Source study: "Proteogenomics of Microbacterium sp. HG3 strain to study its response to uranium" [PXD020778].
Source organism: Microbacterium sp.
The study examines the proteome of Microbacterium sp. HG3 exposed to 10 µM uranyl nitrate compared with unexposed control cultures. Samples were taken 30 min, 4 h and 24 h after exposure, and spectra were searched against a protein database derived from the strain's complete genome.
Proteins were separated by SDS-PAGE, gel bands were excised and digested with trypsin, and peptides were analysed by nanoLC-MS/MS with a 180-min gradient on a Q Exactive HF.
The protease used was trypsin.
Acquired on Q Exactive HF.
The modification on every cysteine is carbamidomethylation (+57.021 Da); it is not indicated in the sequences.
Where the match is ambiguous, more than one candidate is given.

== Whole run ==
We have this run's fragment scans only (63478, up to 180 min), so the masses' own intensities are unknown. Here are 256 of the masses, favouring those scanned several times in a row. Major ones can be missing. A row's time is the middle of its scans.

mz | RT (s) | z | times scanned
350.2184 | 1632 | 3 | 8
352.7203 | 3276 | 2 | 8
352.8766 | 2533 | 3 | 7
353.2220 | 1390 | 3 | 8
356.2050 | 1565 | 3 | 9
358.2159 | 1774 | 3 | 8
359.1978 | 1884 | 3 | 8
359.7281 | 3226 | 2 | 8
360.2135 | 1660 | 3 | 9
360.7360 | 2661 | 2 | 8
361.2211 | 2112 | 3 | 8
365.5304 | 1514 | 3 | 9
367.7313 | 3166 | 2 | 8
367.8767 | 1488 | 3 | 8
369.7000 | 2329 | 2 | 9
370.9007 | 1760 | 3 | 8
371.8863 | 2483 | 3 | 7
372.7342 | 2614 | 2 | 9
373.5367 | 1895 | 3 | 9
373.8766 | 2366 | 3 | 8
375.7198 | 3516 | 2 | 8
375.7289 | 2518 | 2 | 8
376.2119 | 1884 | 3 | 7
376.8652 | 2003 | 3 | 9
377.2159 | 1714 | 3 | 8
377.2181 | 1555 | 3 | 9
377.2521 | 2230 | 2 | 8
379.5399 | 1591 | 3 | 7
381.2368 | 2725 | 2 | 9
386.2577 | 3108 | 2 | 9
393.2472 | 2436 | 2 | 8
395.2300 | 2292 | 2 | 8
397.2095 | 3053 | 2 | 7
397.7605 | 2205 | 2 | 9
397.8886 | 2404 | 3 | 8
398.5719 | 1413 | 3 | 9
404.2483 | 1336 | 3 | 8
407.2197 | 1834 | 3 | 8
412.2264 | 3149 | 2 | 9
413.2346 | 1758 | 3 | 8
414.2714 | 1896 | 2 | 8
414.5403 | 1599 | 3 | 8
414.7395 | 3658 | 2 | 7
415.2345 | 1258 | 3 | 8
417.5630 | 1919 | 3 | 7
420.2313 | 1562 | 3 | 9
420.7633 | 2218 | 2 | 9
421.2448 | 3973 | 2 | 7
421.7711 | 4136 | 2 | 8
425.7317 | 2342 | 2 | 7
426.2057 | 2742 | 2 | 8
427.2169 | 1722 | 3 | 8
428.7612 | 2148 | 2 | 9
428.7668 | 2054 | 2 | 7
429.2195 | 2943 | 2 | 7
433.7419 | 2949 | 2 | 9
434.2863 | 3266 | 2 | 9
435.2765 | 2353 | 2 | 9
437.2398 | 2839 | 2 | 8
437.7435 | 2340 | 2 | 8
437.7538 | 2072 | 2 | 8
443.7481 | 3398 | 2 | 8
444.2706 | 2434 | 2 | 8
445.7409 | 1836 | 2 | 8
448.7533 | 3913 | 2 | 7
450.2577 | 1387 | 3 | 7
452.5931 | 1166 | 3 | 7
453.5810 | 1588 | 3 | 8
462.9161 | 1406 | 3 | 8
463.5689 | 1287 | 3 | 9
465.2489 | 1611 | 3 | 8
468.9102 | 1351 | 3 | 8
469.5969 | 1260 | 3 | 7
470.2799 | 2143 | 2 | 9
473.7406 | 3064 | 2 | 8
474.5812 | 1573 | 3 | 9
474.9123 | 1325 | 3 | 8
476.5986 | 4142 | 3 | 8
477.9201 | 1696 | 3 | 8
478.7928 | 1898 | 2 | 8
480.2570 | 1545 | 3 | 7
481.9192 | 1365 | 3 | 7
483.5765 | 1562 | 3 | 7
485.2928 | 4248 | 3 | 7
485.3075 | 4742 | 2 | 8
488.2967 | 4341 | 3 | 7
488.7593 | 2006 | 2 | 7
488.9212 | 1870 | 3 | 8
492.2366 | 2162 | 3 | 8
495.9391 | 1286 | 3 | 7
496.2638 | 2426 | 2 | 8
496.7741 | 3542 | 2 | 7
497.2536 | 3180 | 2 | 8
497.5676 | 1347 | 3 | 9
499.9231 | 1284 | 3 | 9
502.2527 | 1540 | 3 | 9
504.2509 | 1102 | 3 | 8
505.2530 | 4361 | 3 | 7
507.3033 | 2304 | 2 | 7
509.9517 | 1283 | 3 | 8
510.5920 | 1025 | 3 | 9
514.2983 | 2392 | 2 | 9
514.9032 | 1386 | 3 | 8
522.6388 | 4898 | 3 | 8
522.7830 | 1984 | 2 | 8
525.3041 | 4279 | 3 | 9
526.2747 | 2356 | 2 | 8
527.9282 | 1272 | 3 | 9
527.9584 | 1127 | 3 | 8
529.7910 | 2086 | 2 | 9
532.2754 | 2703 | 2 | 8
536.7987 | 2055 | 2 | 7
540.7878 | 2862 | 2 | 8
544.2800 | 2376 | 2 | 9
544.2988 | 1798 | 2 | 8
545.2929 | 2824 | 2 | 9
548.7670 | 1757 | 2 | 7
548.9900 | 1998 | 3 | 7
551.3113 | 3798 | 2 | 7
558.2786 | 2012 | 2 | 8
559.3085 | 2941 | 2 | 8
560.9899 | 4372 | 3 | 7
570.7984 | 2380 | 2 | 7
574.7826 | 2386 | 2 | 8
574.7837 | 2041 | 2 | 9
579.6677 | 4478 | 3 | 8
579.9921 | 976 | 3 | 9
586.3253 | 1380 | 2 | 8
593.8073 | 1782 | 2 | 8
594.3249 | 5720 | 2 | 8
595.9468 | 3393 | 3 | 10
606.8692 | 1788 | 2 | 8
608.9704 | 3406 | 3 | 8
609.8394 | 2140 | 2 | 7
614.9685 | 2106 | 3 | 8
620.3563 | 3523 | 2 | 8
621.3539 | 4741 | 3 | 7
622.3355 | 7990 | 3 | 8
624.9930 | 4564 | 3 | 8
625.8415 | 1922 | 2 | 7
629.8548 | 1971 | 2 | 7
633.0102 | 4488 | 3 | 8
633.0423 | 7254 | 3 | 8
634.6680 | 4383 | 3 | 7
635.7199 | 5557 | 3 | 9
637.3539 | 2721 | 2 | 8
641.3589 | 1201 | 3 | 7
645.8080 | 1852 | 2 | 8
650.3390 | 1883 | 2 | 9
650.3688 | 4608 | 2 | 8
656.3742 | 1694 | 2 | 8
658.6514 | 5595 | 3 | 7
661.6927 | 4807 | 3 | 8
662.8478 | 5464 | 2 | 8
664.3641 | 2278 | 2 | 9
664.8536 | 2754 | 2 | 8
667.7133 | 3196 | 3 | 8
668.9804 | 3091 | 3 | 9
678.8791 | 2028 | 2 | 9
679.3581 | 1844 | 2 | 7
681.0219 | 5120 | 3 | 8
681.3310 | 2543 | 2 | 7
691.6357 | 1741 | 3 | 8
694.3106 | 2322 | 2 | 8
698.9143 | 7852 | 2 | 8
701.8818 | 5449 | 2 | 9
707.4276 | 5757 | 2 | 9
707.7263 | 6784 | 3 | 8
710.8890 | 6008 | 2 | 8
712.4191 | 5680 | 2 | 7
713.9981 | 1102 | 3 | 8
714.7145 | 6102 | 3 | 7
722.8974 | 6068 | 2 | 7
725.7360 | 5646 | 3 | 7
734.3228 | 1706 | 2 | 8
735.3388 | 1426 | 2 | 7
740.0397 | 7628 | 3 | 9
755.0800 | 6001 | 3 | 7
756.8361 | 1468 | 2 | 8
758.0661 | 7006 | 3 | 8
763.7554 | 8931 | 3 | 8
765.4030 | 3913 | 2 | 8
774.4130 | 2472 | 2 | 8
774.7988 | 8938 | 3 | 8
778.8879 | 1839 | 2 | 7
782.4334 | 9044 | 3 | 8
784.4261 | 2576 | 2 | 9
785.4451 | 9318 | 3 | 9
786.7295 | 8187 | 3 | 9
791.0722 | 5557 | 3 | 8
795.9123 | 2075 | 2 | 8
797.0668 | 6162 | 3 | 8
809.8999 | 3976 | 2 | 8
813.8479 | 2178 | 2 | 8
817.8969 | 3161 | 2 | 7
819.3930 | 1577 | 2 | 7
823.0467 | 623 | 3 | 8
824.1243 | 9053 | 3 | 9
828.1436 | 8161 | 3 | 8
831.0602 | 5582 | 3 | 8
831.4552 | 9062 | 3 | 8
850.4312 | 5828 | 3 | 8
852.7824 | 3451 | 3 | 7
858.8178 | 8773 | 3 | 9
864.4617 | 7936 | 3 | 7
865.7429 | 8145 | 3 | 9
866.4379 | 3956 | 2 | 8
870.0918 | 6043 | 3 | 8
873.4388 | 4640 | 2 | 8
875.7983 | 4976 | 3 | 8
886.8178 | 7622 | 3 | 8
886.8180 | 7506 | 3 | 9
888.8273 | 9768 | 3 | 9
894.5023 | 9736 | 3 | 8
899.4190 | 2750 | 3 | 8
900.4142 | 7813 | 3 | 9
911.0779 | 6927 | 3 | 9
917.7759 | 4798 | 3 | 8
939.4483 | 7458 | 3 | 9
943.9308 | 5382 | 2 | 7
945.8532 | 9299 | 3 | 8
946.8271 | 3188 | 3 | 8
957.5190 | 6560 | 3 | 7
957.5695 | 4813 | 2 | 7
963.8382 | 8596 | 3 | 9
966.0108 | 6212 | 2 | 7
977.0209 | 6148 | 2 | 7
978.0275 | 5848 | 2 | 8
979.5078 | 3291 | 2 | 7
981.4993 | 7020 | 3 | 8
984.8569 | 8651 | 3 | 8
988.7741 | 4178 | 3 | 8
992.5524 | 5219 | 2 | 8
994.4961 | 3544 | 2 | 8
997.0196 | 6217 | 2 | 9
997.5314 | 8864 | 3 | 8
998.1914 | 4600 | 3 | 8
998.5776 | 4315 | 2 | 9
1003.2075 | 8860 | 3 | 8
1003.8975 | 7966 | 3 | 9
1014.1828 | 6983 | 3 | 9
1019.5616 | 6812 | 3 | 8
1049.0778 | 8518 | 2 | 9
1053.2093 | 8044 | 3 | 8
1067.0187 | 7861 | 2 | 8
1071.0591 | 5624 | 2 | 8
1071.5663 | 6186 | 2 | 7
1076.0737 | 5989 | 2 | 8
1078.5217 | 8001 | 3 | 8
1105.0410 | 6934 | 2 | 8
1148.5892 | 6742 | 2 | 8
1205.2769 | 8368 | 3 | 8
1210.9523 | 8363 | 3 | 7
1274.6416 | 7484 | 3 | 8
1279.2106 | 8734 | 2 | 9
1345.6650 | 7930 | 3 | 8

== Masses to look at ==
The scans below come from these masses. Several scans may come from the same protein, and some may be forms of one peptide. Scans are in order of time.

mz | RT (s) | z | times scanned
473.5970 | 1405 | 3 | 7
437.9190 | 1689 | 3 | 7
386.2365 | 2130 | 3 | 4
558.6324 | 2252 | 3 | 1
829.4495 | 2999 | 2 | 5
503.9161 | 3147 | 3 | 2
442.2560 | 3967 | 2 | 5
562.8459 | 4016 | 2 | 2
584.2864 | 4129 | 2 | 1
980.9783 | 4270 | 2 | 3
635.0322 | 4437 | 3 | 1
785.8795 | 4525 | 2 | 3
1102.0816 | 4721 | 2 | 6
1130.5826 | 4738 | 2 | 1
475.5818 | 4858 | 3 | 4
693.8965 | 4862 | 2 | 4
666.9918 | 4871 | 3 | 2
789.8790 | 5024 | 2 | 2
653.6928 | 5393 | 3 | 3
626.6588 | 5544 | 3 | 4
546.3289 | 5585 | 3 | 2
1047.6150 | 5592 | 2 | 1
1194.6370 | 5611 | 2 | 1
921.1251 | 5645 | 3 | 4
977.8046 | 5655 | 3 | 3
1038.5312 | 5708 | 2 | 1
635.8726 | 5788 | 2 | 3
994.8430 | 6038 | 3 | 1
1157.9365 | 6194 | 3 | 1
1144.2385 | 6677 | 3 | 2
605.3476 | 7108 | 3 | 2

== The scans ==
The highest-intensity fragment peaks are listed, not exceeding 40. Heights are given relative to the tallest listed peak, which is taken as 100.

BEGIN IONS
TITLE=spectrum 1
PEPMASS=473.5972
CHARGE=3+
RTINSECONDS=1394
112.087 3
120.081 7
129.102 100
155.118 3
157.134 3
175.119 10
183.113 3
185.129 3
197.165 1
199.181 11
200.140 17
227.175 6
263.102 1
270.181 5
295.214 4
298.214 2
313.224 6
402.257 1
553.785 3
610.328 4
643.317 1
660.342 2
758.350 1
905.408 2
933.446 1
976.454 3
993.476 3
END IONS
Peptide call: AKIIAFDEEARR
Confidence in the match: 0.99
Protein: Chaperonin GroEL (groL, A0ACD4B3T3, Microbacterium maritypicum)
Fragment ions:
y(1): 175.119
y(3): 402.257
y(5): 660.342
y(8): 993.476
y(9) 2+: 553.785
y(10) 2+: 610.328
b(2): 200.140
b(3): 313.224
y(5)-NH3: 643.317
y(6)-NH3: 758.350
y(7)-NH3: 905.408
y(8)-NH3: 976.454
b(2)-NH3: 183.113
b(3)-H2O: 295.214
int(IIA): 298.214
immonium R-NH3: 112.087
immonium F: 120.081

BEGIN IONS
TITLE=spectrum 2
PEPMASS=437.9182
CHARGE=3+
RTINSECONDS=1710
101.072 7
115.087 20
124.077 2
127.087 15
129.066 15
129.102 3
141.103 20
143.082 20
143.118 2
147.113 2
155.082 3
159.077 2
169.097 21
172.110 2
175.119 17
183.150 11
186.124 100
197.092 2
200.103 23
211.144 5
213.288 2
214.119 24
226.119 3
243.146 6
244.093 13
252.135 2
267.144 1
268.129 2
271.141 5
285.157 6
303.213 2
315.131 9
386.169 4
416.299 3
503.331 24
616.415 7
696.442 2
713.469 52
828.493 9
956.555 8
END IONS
Peptide call: NVAAGADPISLKR
Confidence in the match: 0.99
Protein: Chaperonin GroEL (groL, A0ACD4B3T3, Microbacterium maritypicum)
Fragment ions:
y(1): 175.119
y(2): 303.213
y(3): 416.299
y(4): 503.331
y(5): 616.415
y(6): 713.469
y(7): 828.493
y(9): 956.555
b(2): 214.119
b(3): 285.157
y(6)-NH3: 696.442
b(2)-NH3: 197.092
b(3)-H2O: 267.144
b(3)-NH3: 268.129
a(2): 186.124
int(AG-CO): 101.072
int(AA-CO): 115.087
int(AG): 129.066
int(AA): 143.082
int(PI-CO): 183.150
int(AAG): 200.103
int(PI): 211.144
int(GAD): 244.093
int(AAGA): 271.141
int(AGAD): 315.131

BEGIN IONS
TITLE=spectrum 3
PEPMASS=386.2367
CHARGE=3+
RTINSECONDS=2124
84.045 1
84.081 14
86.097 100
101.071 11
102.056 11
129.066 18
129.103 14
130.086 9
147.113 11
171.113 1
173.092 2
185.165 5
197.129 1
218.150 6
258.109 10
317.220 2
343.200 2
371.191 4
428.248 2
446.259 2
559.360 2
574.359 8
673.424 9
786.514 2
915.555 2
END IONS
Peptide call: IGAELVKEVAK
Confidence in the match: 0.99
Protein: Chaperonin GroEL (groL, A0ACD4B3T3, Microbacterium maritypicum)
Fragment ions:
y(1): 147.113
y(2): 218.150
y(3): 317.220
y(4): 446.259
y(5): 574.359
y(6): 673.424
y(7): 786.514
y(8): 915.555
b(2): 171.113
b(4): 371.191
y(1)-H2O: 129.103
y(1)-NH3: 130.086
y(4)-H2O: 428.248
a(4): 343.200
int(GA-CO): 101.071
int(GA): 129.066
int(GAE): 258.109
immonium E-H2O: 84.045
immonium K-NH3: 84.081
immonium L/I: 86.097
immonium E: 102.056

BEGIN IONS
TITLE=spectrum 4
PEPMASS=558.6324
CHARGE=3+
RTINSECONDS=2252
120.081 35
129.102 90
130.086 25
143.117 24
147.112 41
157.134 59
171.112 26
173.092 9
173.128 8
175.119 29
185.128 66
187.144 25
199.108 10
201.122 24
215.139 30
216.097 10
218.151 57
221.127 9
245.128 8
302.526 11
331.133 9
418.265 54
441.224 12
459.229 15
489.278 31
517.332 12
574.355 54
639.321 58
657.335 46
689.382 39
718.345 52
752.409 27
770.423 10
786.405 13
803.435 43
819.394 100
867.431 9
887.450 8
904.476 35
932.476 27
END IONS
Peptide call: KW[+15.9949]GAPTITNDGVSIAK
Confidence in the match: 0.70
Also possible: anything else 0.30
Protein: Chaperonin GroEL (groL, A0ACD4B3T3, Microbacterium maritypicum), if the peptide is right
Fragment ions:
y(1): 147.112
y(2): 218.151
y(4): 418.265
y(5): 517.332
y(6): 574.355
y(7): 689.382
y(8): 803.435
y(9): 904.476
b(4): 459.229
b(6): 657.335
b(7): 770.423
y(1)-H2O: 129.102
y(1)-NH3: 130.086
y(2)-NH3: 201.122
y(8)-NH3: 786.405
y(9)-NH3: 887.450
b(4)-H2O: 441.224
b(6)-H2O: 639.321
b(7)-H2O: 752.409
int(IA-CO): 157.134
int(PT-CO): 171.112
int(IA): 185.128
int(TI-CO): 187.144
int(PT): 199.108
int(TI): 215.139
int(TN): 216.097

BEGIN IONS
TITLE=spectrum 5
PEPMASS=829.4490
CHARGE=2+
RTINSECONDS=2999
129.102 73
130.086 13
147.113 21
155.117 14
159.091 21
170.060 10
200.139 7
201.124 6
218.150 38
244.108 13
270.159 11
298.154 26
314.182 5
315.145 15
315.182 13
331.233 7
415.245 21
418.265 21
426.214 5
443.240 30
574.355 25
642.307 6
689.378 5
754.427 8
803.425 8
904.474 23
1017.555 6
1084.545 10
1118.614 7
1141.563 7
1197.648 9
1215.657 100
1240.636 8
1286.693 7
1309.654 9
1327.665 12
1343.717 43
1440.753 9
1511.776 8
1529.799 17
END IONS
Peptide call: KWGAPTITNDGVSIAK
Confidence in the match: 0.99
Protein: Chaperonin GroEL (groL, A0ACD4B3T3, Microbacterium maritypicum)
Fragment ions:
y(1): 147.113
y(2): 218.150
y(3): 331.233
y(4): 418.265
y(6): 574.355
y(7): 689.378
y(8): 803.425
y(9): 904.474
y(10): 1017.555
y(11): 1118.614
y(12): 1215.657
y(13): 1286.693
y(14): 1343.717
y(15): 1529.799
b(2): 315.182
b(4): 443.240
b(7): 754.427
b(10): 1084.545
b(11): 1141.563
b(12): 1240.636
b(13): 1327.665
b(14): 1440.753
b(15): 1511.776
y(1)-H2O: 129.102
y(1)-NH3: 130.086
y(2)-H2O: 200.139
y(2)-NH3: 201.124
y(12)-H2O: 1197.648
b(2)-NH3: 298.154
b(4)-NH3: 426.214
b(13)-H2O: 1309.654
a(4): 415.245
int(WG): 244.108
int(WGA): 315.145
int(PTITND): 642.307
immonium W: 159.091

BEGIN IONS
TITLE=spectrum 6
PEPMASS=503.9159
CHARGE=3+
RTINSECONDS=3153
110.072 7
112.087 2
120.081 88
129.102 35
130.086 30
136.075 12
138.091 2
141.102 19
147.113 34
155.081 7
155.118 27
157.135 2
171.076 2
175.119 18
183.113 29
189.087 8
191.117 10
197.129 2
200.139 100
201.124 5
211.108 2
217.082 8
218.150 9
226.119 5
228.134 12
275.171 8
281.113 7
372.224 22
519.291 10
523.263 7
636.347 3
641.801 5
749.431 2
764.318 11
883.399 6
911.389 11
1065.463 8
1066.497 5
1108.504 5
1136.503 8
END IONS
Peptide call: NISEFERDFPGAK
Confidence in the match: 0.99
Fragment ions:
y(1): 147.113
y(2): 218.150
y(3): 275.171
y(3) 2+: 138.091
y(4): 372.224
y(5): 519.291
y(11) 2+: 641.801
b(2): 228.134
y(1)-H2O: 129.102
y(1)-NH3: 130.086
y(2)-NH3: 201.124
b(2)-NH3: 211.108
a(2): 200.139
int(PG): 155.081
int(SE-CO): 189.087
int(SE): 217.082
int(PGA): 226.119
immonium R-NH3: 112.087
immonium F: 120.081

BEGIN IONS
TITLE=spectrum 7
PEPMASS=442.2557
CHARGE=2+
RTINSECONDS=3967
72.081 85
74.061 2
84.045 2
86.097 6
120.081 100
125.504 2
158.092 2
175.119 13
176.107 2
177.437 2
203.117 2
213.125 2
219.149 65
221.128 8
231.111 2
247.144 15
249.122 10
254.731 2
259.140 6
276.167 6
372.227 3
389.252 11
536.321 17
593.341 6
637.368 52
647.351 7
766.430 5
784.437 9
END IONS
Peptide call: VFTFLTR
Confidence in the match: 0.99
Protein: Tyrosine--tRNA ligase (tyrS, A0A4Y3QKL5, Microbacterium testaceum)
Fragment ions:
y(1): 175.119
y(2): 276.167
y(3): 389.252
y(4): 536.321
y(5): 637.368
y(6): 784.437
b(2): 247.144
y(1)-NH3: 158.092
y(2)-NH3: 259.140
y(3)-NH3: 372.227
y(6)-H2O: 766.430
a(2): 219.149
int(FT-CO): 221.128
int(FT-H2O): 231.111
int(FT): 249.122
immonium V: 72.081
immonium T: 74.061
immonium L/I: 86.097
immonium F: 120.081

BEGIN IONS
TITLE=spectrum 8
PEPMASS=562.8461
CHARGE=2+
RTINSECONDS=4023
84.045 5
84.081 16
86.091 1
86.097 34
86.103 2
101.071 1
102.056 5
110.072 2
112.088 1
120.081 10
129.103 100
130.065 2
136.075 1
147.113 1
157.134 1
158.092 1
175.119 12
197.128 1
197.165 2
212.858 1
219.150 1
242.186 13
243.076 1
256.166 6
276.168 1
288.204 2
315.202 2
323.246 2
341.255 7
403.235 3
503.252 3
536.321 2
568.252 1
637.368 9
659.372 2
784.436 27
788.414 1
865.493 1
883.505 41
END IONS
Compared with scan 7, this peptide measures about 241.18 Da heavier. The peaks in common include scan 7's y(1), y(2), y(4), y(5) and y(6).
Peptide call: LKVFTFLTR
Confidence in the match: 0.99
Protein: Tyrosine--tRNA ligase (tyrS, A0A4Y3QKL5, Microbacterium testaceum)
Fragment ions:
y(1): 175.119
y(2): 276.168
y(4): 536.321
y(5): 637.368
y(6): 784.436
y(7): 883.505
b(2): 242.186
b(3): 341.255
y(1)-NH3: 158.092
y(7)-H2O: 865.493
b(3)-H2O: 323.246
immonium K-NH3: 84.081
immonium L/I: 86.097
immonium R-NH3: 112.088
immonium F: 120.081

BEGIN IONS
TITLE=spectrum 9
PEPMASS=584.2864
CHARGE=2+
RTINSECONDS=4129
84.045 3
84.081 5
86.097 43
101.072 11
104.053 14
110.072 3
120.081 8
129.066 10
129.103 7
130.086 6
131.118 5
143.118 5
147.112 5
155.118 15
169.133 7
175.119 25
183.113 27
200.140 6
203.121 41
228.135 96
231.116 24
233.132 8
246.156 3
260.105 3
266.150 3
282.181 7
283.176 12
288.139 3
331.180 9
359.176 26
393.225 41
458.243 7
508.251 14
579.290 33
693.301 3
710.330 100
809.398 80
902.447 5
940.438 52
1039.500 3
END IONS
Peptide call: GAVMVMADFAR
Confidence in the match: 0.99
Protein: Hypoxanthine phosphoribosyltransferase (hpt, A0ACD4B724, Microbacterium maritypicum)
Fragment ions:
y(1): 175.119
y(2): 246.156
y(3): 393.225
y(4): 508.251
y(5): 579.290
y(6): 710.330
y(7): 809.398
y(8): 940.438
y(9): 1039.500
b(2): 129.066
b(3): 228.135
b(4): 359.176
b(5): 458.243
y(6)-NH3: 693.301
a(2): 101.072
a(3): 200.140
a(4): 331.180
int(VM-CO): 203.121
int(VM): 231.116
immonium M: 104.053
immonium F: 120.081

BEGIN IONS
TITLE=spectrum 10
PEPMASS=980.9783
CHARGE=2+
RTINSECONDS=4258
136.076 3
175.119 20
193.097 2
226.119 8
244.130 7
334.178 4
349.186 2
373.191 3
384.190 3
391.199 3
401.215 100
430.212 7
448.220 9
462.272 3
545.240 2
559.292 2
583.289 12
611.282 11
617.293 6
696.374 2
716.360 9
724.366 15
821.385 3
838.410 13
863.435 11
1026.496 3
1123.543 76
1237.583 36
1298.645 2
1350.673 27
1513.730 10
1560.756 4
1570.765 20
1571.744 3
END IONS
Peptide call: FDKGYINPYFVTDPER
Confidence in the match: 0.50
Also possible: FDKGYLNPYFVTDPER 0.50
The sequence fits with Ile and with Leu.
Protein: Chaperonin GroEL (groL, A0ACD4B3T3, Microbacterium maritypicum)
Fragment ions (top candidate):
y(1): 175.119
y(3): 401.215
y(5): 617.293
y(6): 716.360
y(7): 863.435
y(8): 1026.496
y(9): 1123.543
y(10): 1237.583
y(11): 1350.673
y(12): 1513.730
y(13): 1570.765
b(3): 391.199
b(4): 448.220
b(5): 611.282
b(6): 724.366
b(7): 838.410
b(13): 1560.756
y(3)-NH3: 384.190
b(3)-H2O: 373.191
b(4)-H2O: 430.212
b(7)-NH3: 821.385
a(5): 583.289
a(6): 696.374
int(DK): 244.130
int(GYI): 334.178
int(KGY): 349.186
int(KGYI): 462.272
immonium Y: 136.076

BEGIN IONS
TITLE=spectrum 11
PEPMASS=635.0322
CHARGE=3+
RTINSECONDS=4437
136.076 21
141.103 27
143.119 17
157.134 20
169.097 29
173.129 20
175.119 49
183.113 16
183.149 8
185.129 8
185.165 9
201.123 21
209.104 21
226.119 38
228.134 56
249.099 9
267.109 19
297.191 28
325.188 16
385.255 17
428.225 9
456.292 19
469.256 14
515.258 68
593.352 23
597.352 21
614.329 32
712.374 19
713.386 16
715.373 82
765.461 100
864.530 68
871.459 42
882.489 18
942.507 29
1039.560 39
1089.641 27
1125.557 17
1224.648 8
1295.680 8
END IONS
Peptide call: IGRLPIDVPAGVTVSVN[-17.0265]GR
Confidence in the match: 0.70
Also possible: anything else 0.30
Fragment ions:
y(1): 175.119
y(4): 428.225
y(5): 515.258
y(6): 614.329
y(7): 715.373
y(9): 871.459
y(10): 942.507
y(11): 1039.560
b(7): 765.461
b(8): 864.530
b(11): 1089.641
a(2): 143.119
int(PA-CO): 141.103
int(PA): 169.097
int(VT-CO): 173.129
int(VT-H2O): 183.113
int(VT): 201.123
int(PAG): 226.119
int(AGV): 228.134
int(VPAG): 325.188

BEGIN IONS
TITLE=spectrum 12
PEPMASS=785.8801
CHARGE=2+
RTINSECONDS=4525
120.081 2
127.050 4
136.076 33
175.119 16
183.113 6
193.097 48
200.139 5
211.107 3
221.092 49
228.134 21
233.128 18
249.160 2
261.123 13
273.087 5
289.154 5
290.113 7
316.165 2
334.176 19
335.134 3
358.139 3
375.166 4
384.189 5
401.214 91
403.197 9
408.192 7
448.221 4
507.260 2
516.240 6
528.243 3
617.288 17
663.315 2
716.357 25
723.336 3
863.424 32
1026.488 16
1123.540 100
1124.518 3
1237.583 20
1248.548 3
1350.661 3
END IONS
Peptide call: GYINPYFVTDPER
Confidence in the match: 0.50
Also possible: GYLNPYFVTDPER 0.50
The sequence fits with Ile and with Leu.
Protein: Chaperonin GroEL (groL, A0ACD4B3T3, Microbacterium maritypicum)
Fragment ions (top candidate):
y(1): 175.119
y(3): 401.214
y(4): 516.240
y(5): 617.288
y(6): 716.357
y(7): 863.424
y(8): 1026.488
y(9): 1123.540
y(10): 1237.583
y(11): 1350.661
b(2): 221.092
b(3): 334.176
b(4): 448.221
y(3)-NH3: 384.189
b(3)-H2O: 316.165
b(5)-NH3: 528.243
a(2): 193.097
int(IN-CO): 200.139
int(IN): 228.134
int(PY-CO): 233.128
int(PY): 261.123
int(NPY): 375.166
int(PYF): 408.192
int(PYFV): 507.260
int(PYFVTD): 723.336
immonium F: 120.081
immonium Y: 136.076

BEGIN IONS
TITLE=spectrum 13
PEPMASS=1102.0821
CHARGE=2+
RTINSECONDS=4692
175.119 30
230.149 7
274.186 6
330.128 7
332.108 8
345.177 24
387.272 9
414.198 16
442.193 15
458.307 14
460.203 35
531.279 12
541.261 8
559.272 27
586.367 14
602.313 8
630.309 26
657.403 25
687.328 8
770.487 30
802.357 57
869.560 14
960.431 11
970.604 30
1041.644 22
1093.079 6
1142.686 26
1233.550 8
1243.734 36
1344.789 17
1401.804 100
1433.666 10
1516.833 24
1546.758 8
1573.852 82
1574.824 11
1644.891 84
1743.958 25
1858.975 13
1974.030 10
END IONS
Peptide call: KTDDVAGDGTTTATVLAQALVR
Confidence in the match: 0.99
Protein: Chaperonin GroEL (groL, A0ACD4B3T3, Microbacterium maritypicum)
Fragment ions:
y(1): 175.119
y(2): 274.186
y(3): 387.272
y(4): 458.307
y(5): 586.367
y(6): 657.403
y(7): 770.487
y(8): 869.560
y(9): 970.604
y(10): 1041.644
y(11): 1142.686
y(12): 1243.734
y(13): 1344.789
y(14): 1401.804
y(15): 1516.833
y(16): 1573.852
y(17): 1644.891
y(18): 1743.958
y(19): 1858.975
b(2): 230.149
b(3): 345.177
b(4): 460.203
b(5): 559.272
b(6): 630.309
b(7): 687.328
b(8): 802.357
b(10): 960.431
b(13): 1233.550
b(15): 1433.666
b(16): 1546.758
b(4)-H2O: 442.193
b(5)-H2O: 541.261
a(5): 531.279
a(6): 602.313
prec-H2O 2+: 1093.079
int(DDV): 330.128
int(TDD): 332.108

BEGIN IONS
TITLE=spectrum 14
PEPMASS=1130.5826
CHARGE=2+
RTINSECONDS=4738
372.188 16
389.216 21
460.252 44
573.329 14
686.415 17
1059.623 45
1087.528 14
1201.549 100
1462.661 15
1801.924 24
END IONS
Peptide call: PERQEAVFEDPYILIANQK
Confidence in the match: 0.90
Protein: Chaperonin GroEL (groL, A0ACD4B3T3, Microbacterium maritypicum)
Fragment ions:
y(3): 389.216
y(4): 460.252
y(5): 573.329
y(6): 686.415
y(9): 1059.623
b(10): 1201.549
y(3)-NH3: 372.188

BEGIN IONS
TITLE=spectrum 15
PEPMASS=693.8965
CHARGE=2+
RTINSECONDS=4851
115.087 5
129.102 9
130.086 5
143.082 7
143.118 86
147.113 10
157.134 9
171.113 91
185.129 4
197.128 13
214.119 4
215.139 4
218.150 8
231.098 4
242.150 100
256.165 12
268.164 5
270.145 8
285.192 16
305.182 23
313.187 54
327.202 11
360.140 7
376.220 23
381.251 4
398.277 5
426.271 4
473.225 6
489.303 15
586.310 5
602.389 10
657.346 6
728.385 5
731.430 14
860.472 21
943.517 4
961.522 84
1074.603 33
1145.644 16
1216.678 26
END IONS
Peptide call: AVAAITEELLASAK
Confidence in the match: 0.99
Protein: Chaperonin GroEL (groL, A0ACD4B3T3, Microbacterium maritypicum)
Fragment ions:
y(1): 147.113
y(2): 218.150
y(3): 305.182
y(4): 376.220
y(5): 489.303
y(6): 602.389
y(7): 731.430
y(8): 860.472
y(9): 961.522
y(10): 1074.603
y(11): 1145.644
y(12): 1216.678
b(2): 171.113
b(3): 242.150
b(4): 313.187
b(5): 426.271
y(1)-H2O: 129.102
y(1)-NH3: 130.086
y(9)-H2O: 943.517
a(2): 143.118
a(4): 285.192
a(5): 398.277
int(AA-CO): 115.087
int(AA): 143.082
int(AI-CO): 157.134
int(AI): 185.129
int(IT-H2O): 197.128
int(IT): 215.139
int(TE): 231.098
int(AAI): 256.165
int(TEE): 360.140
int(ITEE): 473.225

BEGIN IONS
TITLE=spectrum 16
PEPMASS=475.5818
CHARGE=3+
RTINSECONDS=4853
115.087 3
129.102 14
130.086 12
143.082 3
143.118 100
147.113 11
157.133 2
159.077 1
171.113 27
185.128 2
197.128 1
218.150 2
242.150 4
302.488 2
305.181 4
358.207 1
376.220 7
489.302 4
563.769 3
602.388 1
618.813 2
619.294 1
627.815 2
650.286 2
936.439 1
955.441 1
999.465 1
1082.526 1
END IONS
Against scan 15, the neutral mass is about 37.95 Da heavier. Recurring here: that scan's b(2), b(3), y(1), y(2), y(3), y(4), y(5) and y(6). Shifted by that mass: scan 15's y(9) to 999.465.
Peptide call: AVAAITEELLASAK and a calcium ion in place of two protons (+37.947 Da), position not fixed by the fragments
Confidence in the match: 0.90
Protein: Chaperonin GroEL (groL, A0ACD4B3T3, Microbacterium maritypicum)
Fragment ions:
y(1): 147.113
y(2): 218.150
y(3): 305.181
y(4): 376.220
y(5): 489.302
y(6): 602.388
y(9): 999.465
y(12) 2+: 627.815
b(2): 171.113
b(3): 242.150
b(9): 936.439
y(1)-H2O: 129.102
y(1)-NH3: 130.086
y(4)-H2O: 358.207
y(12)-H2O 2+: 618.813
a(2): 143.118
int(AA-CO): 115.087
int(AA): 143.082
int(AI-CO): 157.133
int(AS): 159.077
int(AI): 185.128

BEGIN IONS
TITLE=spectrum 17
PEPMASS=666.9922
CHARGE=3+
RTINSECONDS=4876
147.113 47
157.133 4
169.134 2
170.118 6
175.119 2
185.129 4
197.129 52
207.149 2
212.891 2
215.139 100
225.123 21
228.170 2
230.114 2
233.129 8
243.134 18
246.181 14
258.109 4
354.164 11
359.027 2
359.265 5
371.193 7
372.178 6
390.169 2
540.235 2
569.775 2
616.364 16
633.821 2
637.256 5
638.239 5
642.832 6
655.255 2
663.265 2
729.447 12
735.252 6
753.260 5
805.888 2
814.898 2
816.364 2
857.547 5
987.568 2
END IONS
Peptide call: EIELDDPYEKIGAELVK plus a calcium ion in place of two protons (+37.947 Da), site not determined
Confidence in the match: 0.90
Protein: Chaperonin GroEL (groL, A0ACD4B3T3, Microbacterium maritypicum)
Fragment ions:
y(1): 147.113
y(2): 246.181
y(3): 359.265
y(6): 616.364
y(7): 729.447
y(8): 857.547
b(2): 243.134
b(3): 372.178
b(5): 638.239
b(6): 753.260
y(2)-H2O: 228.170
y(14)-NH3 2+: 805.888
b(2)-H2O: 225.123
b(3)-H2O: 354.164
b(6)-H2O: 735.252
a(2): 215.139
int(GAE): 258.109
int(IGAE): 371.193
int(PYE): 390.169

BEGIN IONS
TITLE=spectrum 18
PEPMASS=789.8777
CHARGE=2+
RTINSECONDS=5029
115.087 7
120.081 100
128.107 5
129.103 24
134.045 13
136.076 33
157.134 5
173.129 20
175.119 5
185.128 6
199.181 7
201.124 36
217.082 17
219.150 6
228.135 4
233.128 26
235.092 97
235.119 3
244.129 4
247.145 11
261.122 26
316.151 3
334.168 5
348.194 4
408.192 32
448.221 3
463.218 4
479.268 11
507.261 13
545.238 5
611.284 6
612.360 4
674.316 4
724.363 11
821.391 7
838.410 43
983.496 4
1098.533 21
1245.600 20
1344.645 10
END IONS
Peptide call: FDKGYINPYFVTD
Confidence in the match: 0.50
Also possible: FDKGYLNPYFVTD 0.50
The sequence fits with Ile and with Leu.
Protein: Chaperonin GroEL (groL, A0ACD4B3T3, Microbacterium maritypicum)
Fragment ions (top candidate):
y(1): 134.045
y(2): 235.092
b(4): 448.221
b(5): 611.284
b(6): 724.363
b(7): 838.410
b(9): 1098.533
b(10): 1245.600
b(11): 1344.645
y(2)-H2O: 217.082
y(3)-H2O: 316.151
y(4)-H2O: 463.218
b(7)-NH3: 821.391
int(VT-CO): 173.129
int(VT): 201.124
int(FV-CO): 219.150
int(IN): 228.135
int(PY-CO): 233.128
int(DK): 244.129
int(FV): 247.145
int(PY): 261.122
int(FVT): 348.194
int(PYF): 408.192
int(PYFV): 507.261
immonium F: 120.081
immonium Y: 136.076

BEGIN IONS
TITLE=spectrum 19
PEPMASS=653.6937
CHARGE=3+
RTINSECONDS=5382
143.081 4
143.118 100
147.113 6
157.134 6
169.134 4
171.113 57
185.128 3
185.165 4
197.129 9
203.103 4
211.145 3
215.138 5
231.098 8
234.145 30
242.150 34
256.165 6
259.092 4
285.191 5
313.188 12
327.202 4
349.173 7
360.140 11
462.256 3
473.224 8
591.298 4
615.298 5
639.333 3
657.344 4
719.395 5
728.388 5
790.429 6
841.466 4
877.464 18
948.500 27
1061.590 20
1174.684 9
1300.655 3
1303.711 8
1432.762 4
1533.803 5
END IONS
Compared with scan 15, the neutral mass is about 572.28 Da heavier. The peaks in common include that scan's b(2), b(3), b(4) and y(1). Shifted by that mass: scan 15's y(2) to 790.429 (y(7) here), y(3) to 877.464 (y(8) here), y(4) to 948.500 (y(9) here), y(5) to 1061.590 (y(10) here), y(7) to 1303.711 (y(12) here).
Peptide call: AVAAITEELLASAKEIDSK
Confidence in the match: 0.99
Protein: Chaperonin GroEL (groL, A0ACD4B3T3, Microbacterium maritypicum)
Fragment ions:
y(1): 147.113
y(2): 234.145
y(3): 349.173
y(4): 462.256
y(5): 591.298
y(6): 719.395
y(7): 790.429
y(8): 877.464
y(9): 948.500
y(10): 1061.590
y(12): 1303.711
y(13): 1432.762
y(14): 1533.803
b(2): 171.113
b(3): 242.150
b(4): 313.188
a(2): 143.118
a(4): 285.191
int(AA): 143.081
int(AI-CO): 157.134
int(AI): 185.128
int(IT-H2O): 197.129
int(TE-CO): 203.103
int(IT): 215.138
int(TE): 231.098
int(AAI): 256.165
int(EE): 259.092
int(TEE): 360.140
int(ITEE): 473.224

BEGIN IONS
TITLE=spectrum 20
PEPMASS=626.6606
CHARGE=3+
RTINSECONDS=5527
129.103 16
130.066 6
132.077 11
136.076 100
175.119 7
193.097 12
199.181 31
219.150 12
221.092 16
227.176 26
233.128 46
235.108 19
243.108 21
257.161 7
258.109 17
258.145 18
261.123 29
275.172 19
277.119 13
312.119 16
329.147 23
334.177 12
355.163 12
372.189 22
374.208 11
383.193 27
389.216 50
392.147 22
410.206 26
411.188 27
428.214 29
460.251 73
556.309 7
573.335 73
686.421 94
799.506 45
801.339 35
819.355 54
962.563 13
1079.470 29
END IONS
Against scan 14, the neutral mass is about 382.19 Da lighter. Recurring here: that scan's y(3), y(4), y(5) and y(6). Moved by the same mass: that scan's b(10) to 819.355 (b(7) here).
Peptide call: QEAVFEDPYILIANQK
Confidence in the match: 0.99
Protein: Chaperonin GroEL (groL, A0ACD4B3T3, Microbacterium maritypicum)
Fragment ions:
y(2): 275.172
y(3): 389.216
y(4): 460.251
y(5): 573.335
y(6): 686.421
y(7): 799.506
y(8): 962.563
b(2): 258.109
b(3): 329.147
b(4): 428.214
b(7): 819.355
b(9): 1079.470
y(1)-H2O: 129.103
y(2)-H2O: 257.161
y(2)-NH3: 258.145
y(3)-NH3: 372.189
y(5)-NH3: 556.309
b(3)-NH3: 312.119
b(4)-H2O: 410.206
b(4)-NH3: 411.188
b(7)-H2O: 801.339
int(IL-CO): 199.181
int(IL): 227.176
int(PY-CO): 233.128
int(NQ): 243.108
int(PY): 261.123
int(FE): 277.119
int(PYI): 374.208
int(FED): 392.147
immonium Y: 136.076

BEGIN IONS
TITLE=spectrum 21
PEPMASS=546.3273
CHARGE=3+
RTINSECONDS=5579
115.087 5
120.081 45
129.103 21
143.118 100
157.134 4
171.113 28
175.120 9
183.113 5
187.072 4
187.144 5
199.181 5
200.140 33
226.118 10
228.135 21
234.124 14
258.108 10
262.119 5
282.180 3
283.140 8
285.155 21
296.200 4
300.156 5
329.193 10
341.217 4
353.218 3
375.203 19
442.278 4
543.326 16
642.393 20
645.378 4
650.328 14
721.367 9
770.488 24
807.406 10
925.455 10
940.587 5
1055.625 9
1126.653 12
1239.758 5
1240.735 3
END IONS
Peptide call: GLNILADAVKVTLGPR
Confidence in the match: 0.99
Protein: Chaperonin GroEL (groL, A0ACD4B3T3, Microbacterium maritypicum)
Fragment ions:
y(1): 175.120
y(3): 329.193
y(4): 442.278
y(5): 543.326
y(6): 642.393
y(7): 770.488
y(9): 940.587
y(10): 1055.625
y(11): 1126.653
y(12): 1239.758
b(2): 171.113
b(3): 285.155
a(2): 143.118
int(AD): 187.072
int(LN-CO): 200.140
int(LN): 228.135
int(ADA): 258.108
int(LAD): 300.156
int(LNI): 341.217

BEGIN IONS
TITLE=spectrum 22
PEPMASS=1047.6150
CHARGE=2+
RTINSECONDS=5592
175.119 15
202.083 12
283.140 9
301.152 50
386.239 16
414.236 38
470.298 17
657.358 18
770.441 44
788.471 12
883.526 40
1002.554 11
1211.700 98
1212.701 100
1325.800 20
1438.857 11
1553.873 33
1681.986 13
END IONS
Peptide call: VSNIKDLLPIVDKVIQDGK
Confidence in the match: 0.90
Protein: Chaperonin GroEL (groL, A0ACD4B3T3, Microbacterium maritypicum)
Fragment ions:
y(11): 1211.700
b(3): 301.152
b(4): 414.236
b(6): 657.358
b(7): 770.441
b(8): 883.526
b(3)-H2O: 283.140
a(4): 386.239
int(SN): 202.083
int(IKDL): 470.298
y(11) iso1: 1212.701

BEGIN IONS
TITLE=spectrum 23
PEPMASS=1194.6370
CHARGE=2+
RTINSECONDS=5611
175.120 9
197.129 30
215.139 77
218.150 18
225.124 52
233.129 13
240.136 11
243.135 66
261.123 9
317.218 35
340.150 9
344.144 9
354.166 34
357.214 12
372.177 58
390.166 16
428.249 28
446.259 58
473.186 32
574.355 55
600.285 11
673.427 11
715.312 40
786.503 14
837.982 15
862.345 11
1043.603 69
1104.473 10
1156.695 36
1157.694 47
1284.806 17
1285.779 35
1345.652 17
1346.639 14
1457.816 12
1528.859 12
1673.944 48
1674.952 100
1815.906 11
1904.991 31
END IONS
Against scan 3, the neutral mass is about 1231.57 Da heavier. Recurring here: scan 3's y(2), y(3), y(4), y(5), y(6) and y(7).
Peptide call: EIELDDPYEKIGAELVKEVAK
Confidence in the match: 0.99
Protein: Chaperonin GroEL (groL, A0ACD4B3T3, Microbacterium maritypicum)
Fragment ions:
y(2): 218.150
y(3): 317.218
y(4): 446.259
y(5): 574.355
y(6): 673.427
y(7): 786.503
y(10): 1043.603
y(11): 1156.695
y(12): 1284.806
y(15): 1673.944
b(2): 243.135
b(3): 372.177
b(5): 600.285
b(6): 715.312
b(9): 1104.473
b(11): 1345.652
y(4)-H2O: 428.249
b(2)-H2O: 225.124
b(3)-H2O: 354.166
a(2): 215.139
int(PY-CO): 233.129
int(PY): 261.123
int(LDD): 344.144
int(VKE): 357.214
int(PYE): 390.166
int(ELDD): 473.186
y(11) iso1: 1157.694

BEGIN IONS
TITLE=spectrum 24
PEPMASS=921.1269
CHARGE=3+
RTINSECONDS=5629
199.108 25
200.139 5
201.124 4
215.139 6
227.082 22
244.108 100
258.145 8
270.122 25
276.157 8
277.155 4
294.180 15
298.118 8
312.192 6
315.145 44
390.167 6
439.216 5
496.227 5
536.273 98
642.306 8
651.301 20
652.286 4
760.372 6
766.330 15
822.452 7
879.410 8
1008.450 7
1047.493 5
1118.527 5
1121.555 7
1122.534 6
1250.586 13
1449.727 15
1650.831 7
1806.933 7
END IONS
Peptide call: WGAPTITNDGVSIAKEIELDDPYEK
Confidence in the match: 0.99
Protein: Chaperonin GroEL (groL, A0ACD4B3T3, Microbacterium maritypicum)
Fragment ions:
y(2): 276.157
y(3): 439.216
y(4): 536.273
y(5): 651.301
y(6): 766.330
y(7): 879.410
y(8): 1008.450
y(9): 1121.555
y(10): 1250.586
y(12): 1449.727
b(2): 244.108
b(3): 315.145
y(2)-H2O: 258.145
int(PT): 199.108
int(AK): 200.139
int(SI): 201.124
int(TI): 215.139
int(PTI-H2O): 294.180
int(PTI): 312.192
int(PYE): 390.167

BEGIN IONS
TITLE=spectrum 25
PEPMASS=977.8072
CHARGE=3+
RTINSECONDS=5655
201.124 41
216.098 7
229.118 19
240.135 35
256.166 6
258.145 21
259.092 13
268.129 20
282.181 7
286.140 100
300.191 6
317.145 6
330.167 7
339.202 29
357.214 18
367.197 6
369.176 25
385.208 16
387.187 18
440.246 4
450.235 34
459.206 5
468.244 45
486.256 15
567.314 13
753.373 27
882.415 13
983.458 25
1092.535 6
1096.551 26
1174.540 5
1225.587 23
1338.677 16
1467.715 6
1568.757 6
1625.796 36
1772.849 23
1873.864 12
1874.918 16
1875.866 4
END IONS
Peptide call: EGVVTVEESQTFGTELELTEGMRFDK
Confidence in the match: 0.99
Protein: Chaperonin GroEL (groL, A0ACD4B3T3, Microbacterium maritypicum)
Fragment ions:
y(6): 753.373
y(7): 882.415
y(8): 983.458
y(9): 1096.551
y(10): 1225.587
y(11): 1338.677
y(12): 1467.715
y(13): 1568.757
y(14): 1625.796
y(15): 1772.849
b(3): 286.140
b(4): 385.208
b(5): 486.256
b(3)-H2O: 268.129
b(4)-H2O: 367.197
b(5)-H2O: 468.244
b(6)-H2O: 567.314
a(3): 258.145
a(4): 357.214
int(VT): 201.124
int(SQ): 216.098
int(VE): 229.118
int(GVV): 256.166
int(EE): 259.092
int(VVT-H2O): 282.181
int(VVT): 300.191
int(SQT): 317.145
int(TVE): 330.167
int(TVEE): 459.206

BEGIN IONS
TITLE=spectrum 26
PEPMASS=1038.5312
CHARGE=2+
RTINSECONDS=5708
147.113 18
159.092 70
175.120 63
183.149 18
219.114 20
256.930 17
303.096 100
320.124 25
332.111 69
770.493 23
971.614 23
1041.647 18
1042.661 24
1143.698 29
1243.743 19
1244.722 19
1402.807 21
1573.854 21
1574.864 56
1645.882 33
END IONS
Peptide call: no confident match

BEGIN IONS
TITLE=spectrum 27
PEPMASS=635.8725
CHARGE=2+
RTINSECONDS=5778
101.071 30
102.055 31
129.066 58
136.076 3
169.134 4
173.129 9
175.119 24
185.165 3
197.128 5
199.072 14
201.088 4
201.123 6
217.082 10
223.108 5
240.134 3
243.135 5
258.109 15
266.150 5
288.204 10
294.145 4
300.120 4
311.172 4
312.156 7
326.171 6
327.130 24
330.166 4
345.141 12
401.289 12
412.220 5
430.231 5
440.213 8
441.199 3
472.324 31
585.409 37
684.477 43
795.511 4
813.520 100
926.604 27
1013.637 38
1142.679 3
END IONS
Peptide call: GAESIEVLALLR
Confidence in the match: 0.99
Protein: Hypoxanthine phosphoribosyltransferase (hpt, A0ACD4B724, Microbacterium maritypicum)
Fragment ions:
y(1): 175.119
y(2): 288.204
y(3): 401.289
y(4): 472.324
y(5): 585.409
y(6): 684.477
y(7): 813.520
y(8): 926.604
y(9): 1013.637
y(10): 1142.679
b(2): 129.066
b(3): 258.109
b(4): 345.141
y(7)-H2O: 795.511
b(4)-H2O: 327.130
b(5)-H2O: 440.213
a(2): 101.071
int(SI-CO): 173.129
int(ES-H2O): 199.072
int(AE): 201.088
int(SI): 201.123
int(ES): 217.082
int(IE): 243.135
int(ESI-H2O): 312.156
int(ESI): 330.166
immonium E: 102.055

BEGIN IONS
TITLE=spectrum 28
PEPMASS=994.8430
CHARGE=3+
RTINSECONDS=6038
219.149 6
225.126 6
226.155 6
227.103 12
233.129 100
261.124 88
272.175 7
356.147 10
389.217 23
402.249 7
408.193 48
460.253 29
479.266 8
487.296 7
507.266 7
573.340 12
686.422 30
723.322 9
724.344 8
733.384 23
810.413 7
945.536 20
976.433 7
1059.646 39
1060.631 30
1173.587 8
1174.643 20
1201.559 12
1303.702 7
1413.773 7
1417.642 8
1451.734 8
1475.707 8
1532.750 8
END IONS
Compared with scan 14, the neutral mass is about 722.36 Da heavier. Shared peaks include that scan's y(3), y(4), y(5) and y(6).
Peptide call: PYFVTDPERQEAVFEDPYILIANQK
Confidence in the match: 0.90
Protein: Chaperonin GroEL (groL, A0ACD4B3T3, Microbacterium maritypicum)
Fragment ions:
y(3): 389.217
y(4): 460.253
y(5): 573.340
y(6): 686.422
y(10): 1174.643
y(11): 1303.702
b(2): 261.124
b(3): 408.193
b(4): 507.266
b(6): 723.322
b(13): 1532.750
y(8)-NH3: 945.536
a(2): 233.129
a(4): 479.266
int(PE): 227.103
int(PYIL): 487.296

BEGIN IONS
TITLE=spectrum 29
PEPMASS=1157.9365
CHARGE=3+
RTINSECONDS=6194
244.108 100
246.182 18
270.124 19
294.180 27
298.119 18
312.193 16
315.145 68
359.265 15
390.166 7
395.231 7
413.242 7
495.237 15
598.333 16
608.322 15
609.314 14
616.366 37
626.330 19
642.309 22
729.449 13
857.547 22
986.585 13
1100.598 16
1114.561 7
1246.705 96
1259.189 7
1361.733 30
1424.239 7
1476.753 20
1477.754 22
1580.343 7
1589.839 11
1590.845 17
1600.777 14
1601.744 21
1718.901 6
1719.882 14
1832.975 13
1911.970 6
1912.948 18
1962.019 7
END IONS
Compared with scan 24, this peptide measures about 710.43 Da heavier. Shared peaks include scan 24's b(2) and b(3). Shifted by that mass: scan 24's y(2) to 986.585 (y(9) here), y(4) to 1246.705 (y(11) here), y(5) to 1361.733 (y(12) here), y(6) to 1476.753 (y(13) here), y(7) to 1589.839 (y(14) here).
Peptide call: WGAPTITNDGVSIAKEIELDDPYEKIGAELVK
Confidence in the match: 0.90
Protein: Chaperonin GroEL (groL, A0ACD4B3T3, Microbacterium maritypicum)
Fragment ions:
y(2): 246.182
y(3): 359.265
y(6): 616.366
y(7): 729.449
y(8): 857.547
y(9): 986.585
y(11): 1246.705
y(12): 1361.733
y(13): 1476.753
y(14): 1589.839
b(2): 244.108
b(3): 315.145
b(6): 626.330
b(5)-H2O: 495.237
b(6)-H2O: 608.322
a(6): 598.333
int(PTI-H2O): 294.180
int(PTI): 312.193
int(PYE): 390.166
int(PTIT): 413.242
int(PTITND): 642.309
y(13) iso1: 1477.754
y(14) iso1: 1590.845

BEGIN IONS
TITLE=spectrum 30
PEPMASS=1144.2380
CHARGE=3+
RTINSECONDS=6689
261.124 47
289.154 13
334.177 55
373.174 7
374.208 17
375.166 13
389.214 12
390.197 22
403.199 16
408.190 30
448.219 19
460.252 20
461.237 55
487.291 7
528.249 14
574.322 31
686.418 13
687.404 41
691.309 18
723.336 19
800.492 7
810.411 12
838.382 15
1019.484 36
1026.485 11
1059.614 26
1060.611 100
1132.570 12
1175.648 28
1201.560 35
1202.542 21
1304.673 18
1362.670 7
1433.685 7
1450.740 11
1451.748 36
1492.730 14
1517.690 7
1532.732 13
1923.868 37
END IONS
Peptide call: GYINPYFVTDPERQEAVFEDPYILIANQ[+0.9840]K
Confidence in the match: 0.40
Also possible: GYLNPYFVTDPERQEAVFEDPYILIANQ[+0.9840]K 0.40; GYINPYFVTDPERQEAVFEDPYILIAN[+0.9840]QK 0.05
Protein: Chaperonin GroEL (groL, A0ACD4B3T3, Microbacterium maritypicum)
Fragment ions (top candidate):
y(3): 390.197
y(4): 461.237
y(5): 574.322
y(6): 687.404
y(7): 800.492
y(9): 1060.611
y(10): 1175.648
y(11): 1304.673
y(12): 1451.748
b(3): 334.177
b(4): 448.219
y(3)-NH3: 373.174
b(5)-NH3: 528.249
b(6)-NH3: 691.309
b(7)-NH3: 838.382
int(PY): 261.124
int(PYI): 374.208
int(NPY): 375.166
int(PYF): 408.190
int(PYIL): 487.291
int(PYFVTD): 723.336

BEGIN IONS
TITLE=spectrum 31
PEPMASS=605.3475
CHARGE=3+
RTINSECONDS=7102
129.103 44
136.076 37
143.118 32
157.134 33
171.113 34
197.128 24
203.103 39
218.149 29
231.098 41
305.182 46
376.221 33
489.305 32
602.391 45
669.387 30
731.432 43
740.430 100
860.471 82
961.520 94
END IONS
Relative to scan 15, this peptide measures about 427.24 Da heavier. The peaks in common include that scan's y(2), y(3), y(4), y(5), y(6), y(7), y(8) and y(9). Moved by the same mass: that scan's b(3) to 669.387 (b(7) here), b(4) to 740.430 (b(8) here).
Peptide call: GIEKAVAAITEELLASAK
Confidence in the match: 0.99
Protein: Chaperonin GroEL (groL, A0ACD4B3T3, Microbacterium maritypicum)
Fragment ions:
y(2): 218.149
y(3): 305.182
y(4): 376.221
y(5): 489.305
y(6): 602.391
y(7): 731.432
y(8): 860.471
y(9): 961.520
b(2): 171.113
b(7): 669.387
b(8): 740.430
y(1)-H2O: 129.103
a(2): 143.118
int(TE-CO): 203.103
int(TE): 231.098

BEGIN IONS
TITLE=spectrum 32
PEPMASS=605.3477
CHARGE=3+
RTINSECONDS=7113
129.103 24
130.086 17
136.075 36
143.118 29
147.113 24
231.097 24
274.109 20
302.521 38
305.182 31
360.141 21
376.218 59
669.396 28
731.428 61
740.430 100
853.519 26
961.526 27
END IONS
The same precursor as scan 31 and at about the same time. The peaks in common include that scan's b(7), b(8), y(3), y(4), y(7) and y(9).
Peptide call: GIEKAVAAITEELLASAK
Confidence in the match: 0.90
Protein: Chaperonin GroEL (groL, A0ACD4B3T3, Microbacterium maritypicum)
Fragment ions:
y(1): 147.113
y(3): 305.182
y(4): 376.218
y(7): 731.428
y(9): 961.526
b(7): 669.396
b(8): 740.430
b(9): 853.519
y(1)-H2O: 129.103
y(1)-NH3: 130.086
a(2): 143.118
int(TE): 231.097
int(TEE): 360.141

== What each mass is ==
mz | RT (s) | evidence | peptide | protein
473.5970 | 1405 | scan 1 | AKIIAFDEEARR | groL
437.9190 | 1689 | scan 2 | NVAAGADPISLKR | groL
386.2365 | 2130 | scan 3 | IGAELVKEVAK | groL
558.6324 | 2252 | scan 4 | KW[+15.9949]GAPTITNDGVSIAK (uncertain) | groL, if the peptide is right
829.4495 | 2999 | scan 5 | KWGAPTITNDGVSIAK | groL
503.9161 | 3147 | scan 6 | NISEFERDFPGAK | -
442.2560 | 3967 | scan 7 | VFTFLTR | tyrS
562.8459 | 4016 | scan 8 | LKVFTFLTR | tyrS
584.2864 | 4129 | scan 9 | GAVMVMADFAR | hpt
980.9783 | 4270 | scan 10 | FDKGYINPYFVTDPER (I or L uncertain) | groL
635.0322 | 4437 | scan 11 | IGRLPIDVPAGVTVSVN[-17.0265]GR (uncertain) | -
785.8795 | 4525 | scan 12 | GYINPYFVTDPER (I or L uncertain) | groL
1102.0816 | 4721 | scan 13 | KTDDVAGDGTTTATVLAQALVR | groL
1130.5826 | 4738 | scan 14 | PERQEAVFEDPYILIANQK | groL
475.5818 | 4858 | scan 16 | AVAAITEELLASAK + a calcium ion in place of two protons (+37.947 Da) (site open) | groL
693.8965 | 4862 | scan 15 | AVAAITEELLASAK | groL
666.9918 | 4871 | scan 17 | EIELDDPYEKIGAELVK, carrying a calcium ion in place of two protons (+37.947 Da) at an undetermined site | groL
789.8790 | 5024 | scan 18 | FDKGYINPYFVTD (I or L uncertain) | groL
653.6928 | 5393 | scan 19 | AVAAITEELLASAKEIDSK | groL
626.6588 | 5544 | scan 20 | QEAVFEDPYILIANQK | groL
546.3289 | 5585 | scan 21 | GLNILADAVKVTLGPR | groL
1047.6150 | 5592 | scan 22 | VSNIKDLLPIVDKVIQDGK | groL
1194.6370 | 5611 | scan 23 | EIELDDPYEKIGAELVKEVAK | groL
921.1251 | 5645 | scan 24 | WGAPTITNDGVSIAKEIELDDPYEK | groL
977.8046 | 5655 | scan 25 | EGVVTVEESQTFGTELELTEGMRFDK | groL
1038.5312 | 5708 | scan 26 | unknown | -
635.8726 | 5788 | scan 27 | GAESIEVLALLR | hpt
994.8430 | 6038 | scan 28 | PYFVTDPERQEAVFEDPYILIANQK | groL
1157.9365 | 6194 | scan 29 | WGAPTITNDGVSIAKEIELDDPYEKIGAELVK | groL
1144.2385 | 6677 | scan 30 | GYINPYFVTDPERQEAVFEDPYILIANQ[+0.9840]K (site uncertain) | groL
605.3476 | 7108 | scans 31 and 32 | GIEKAVAAITEELLASAK | groL

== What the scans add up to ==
- Scans 1, 2, 3, 5, 10, 12, 13, 14, 15, 16, 17, 18, 19, 20, 21, 22, 23, 24, 25, 28, 29, 30, 31 and 32: 22 peptides of Chaperonin GroEL (groL, A0ACD4B3T3, Microbacterium maritypicum). These scans cover residues 2-13, 18-33, 42-100, 105-140 and 170-243 of its 539 residues. Scan 4 may belong here too.
- Scans 7 and 8: 2 peptides of Tyrosine--tRNA ligase (tyrS, A0A4Y3QKL5, Microbacterium testaceum). These scans cover residues 287-295 of its 437 residues.
- Scans 9 and 27: 2 peptides of Hypoxanthine phosphoribosyltransferase (hpt, A0ACD4B724, Microbacterium maritypicum). These scans cover residues 48-58 and 123-134 of its 183 residues.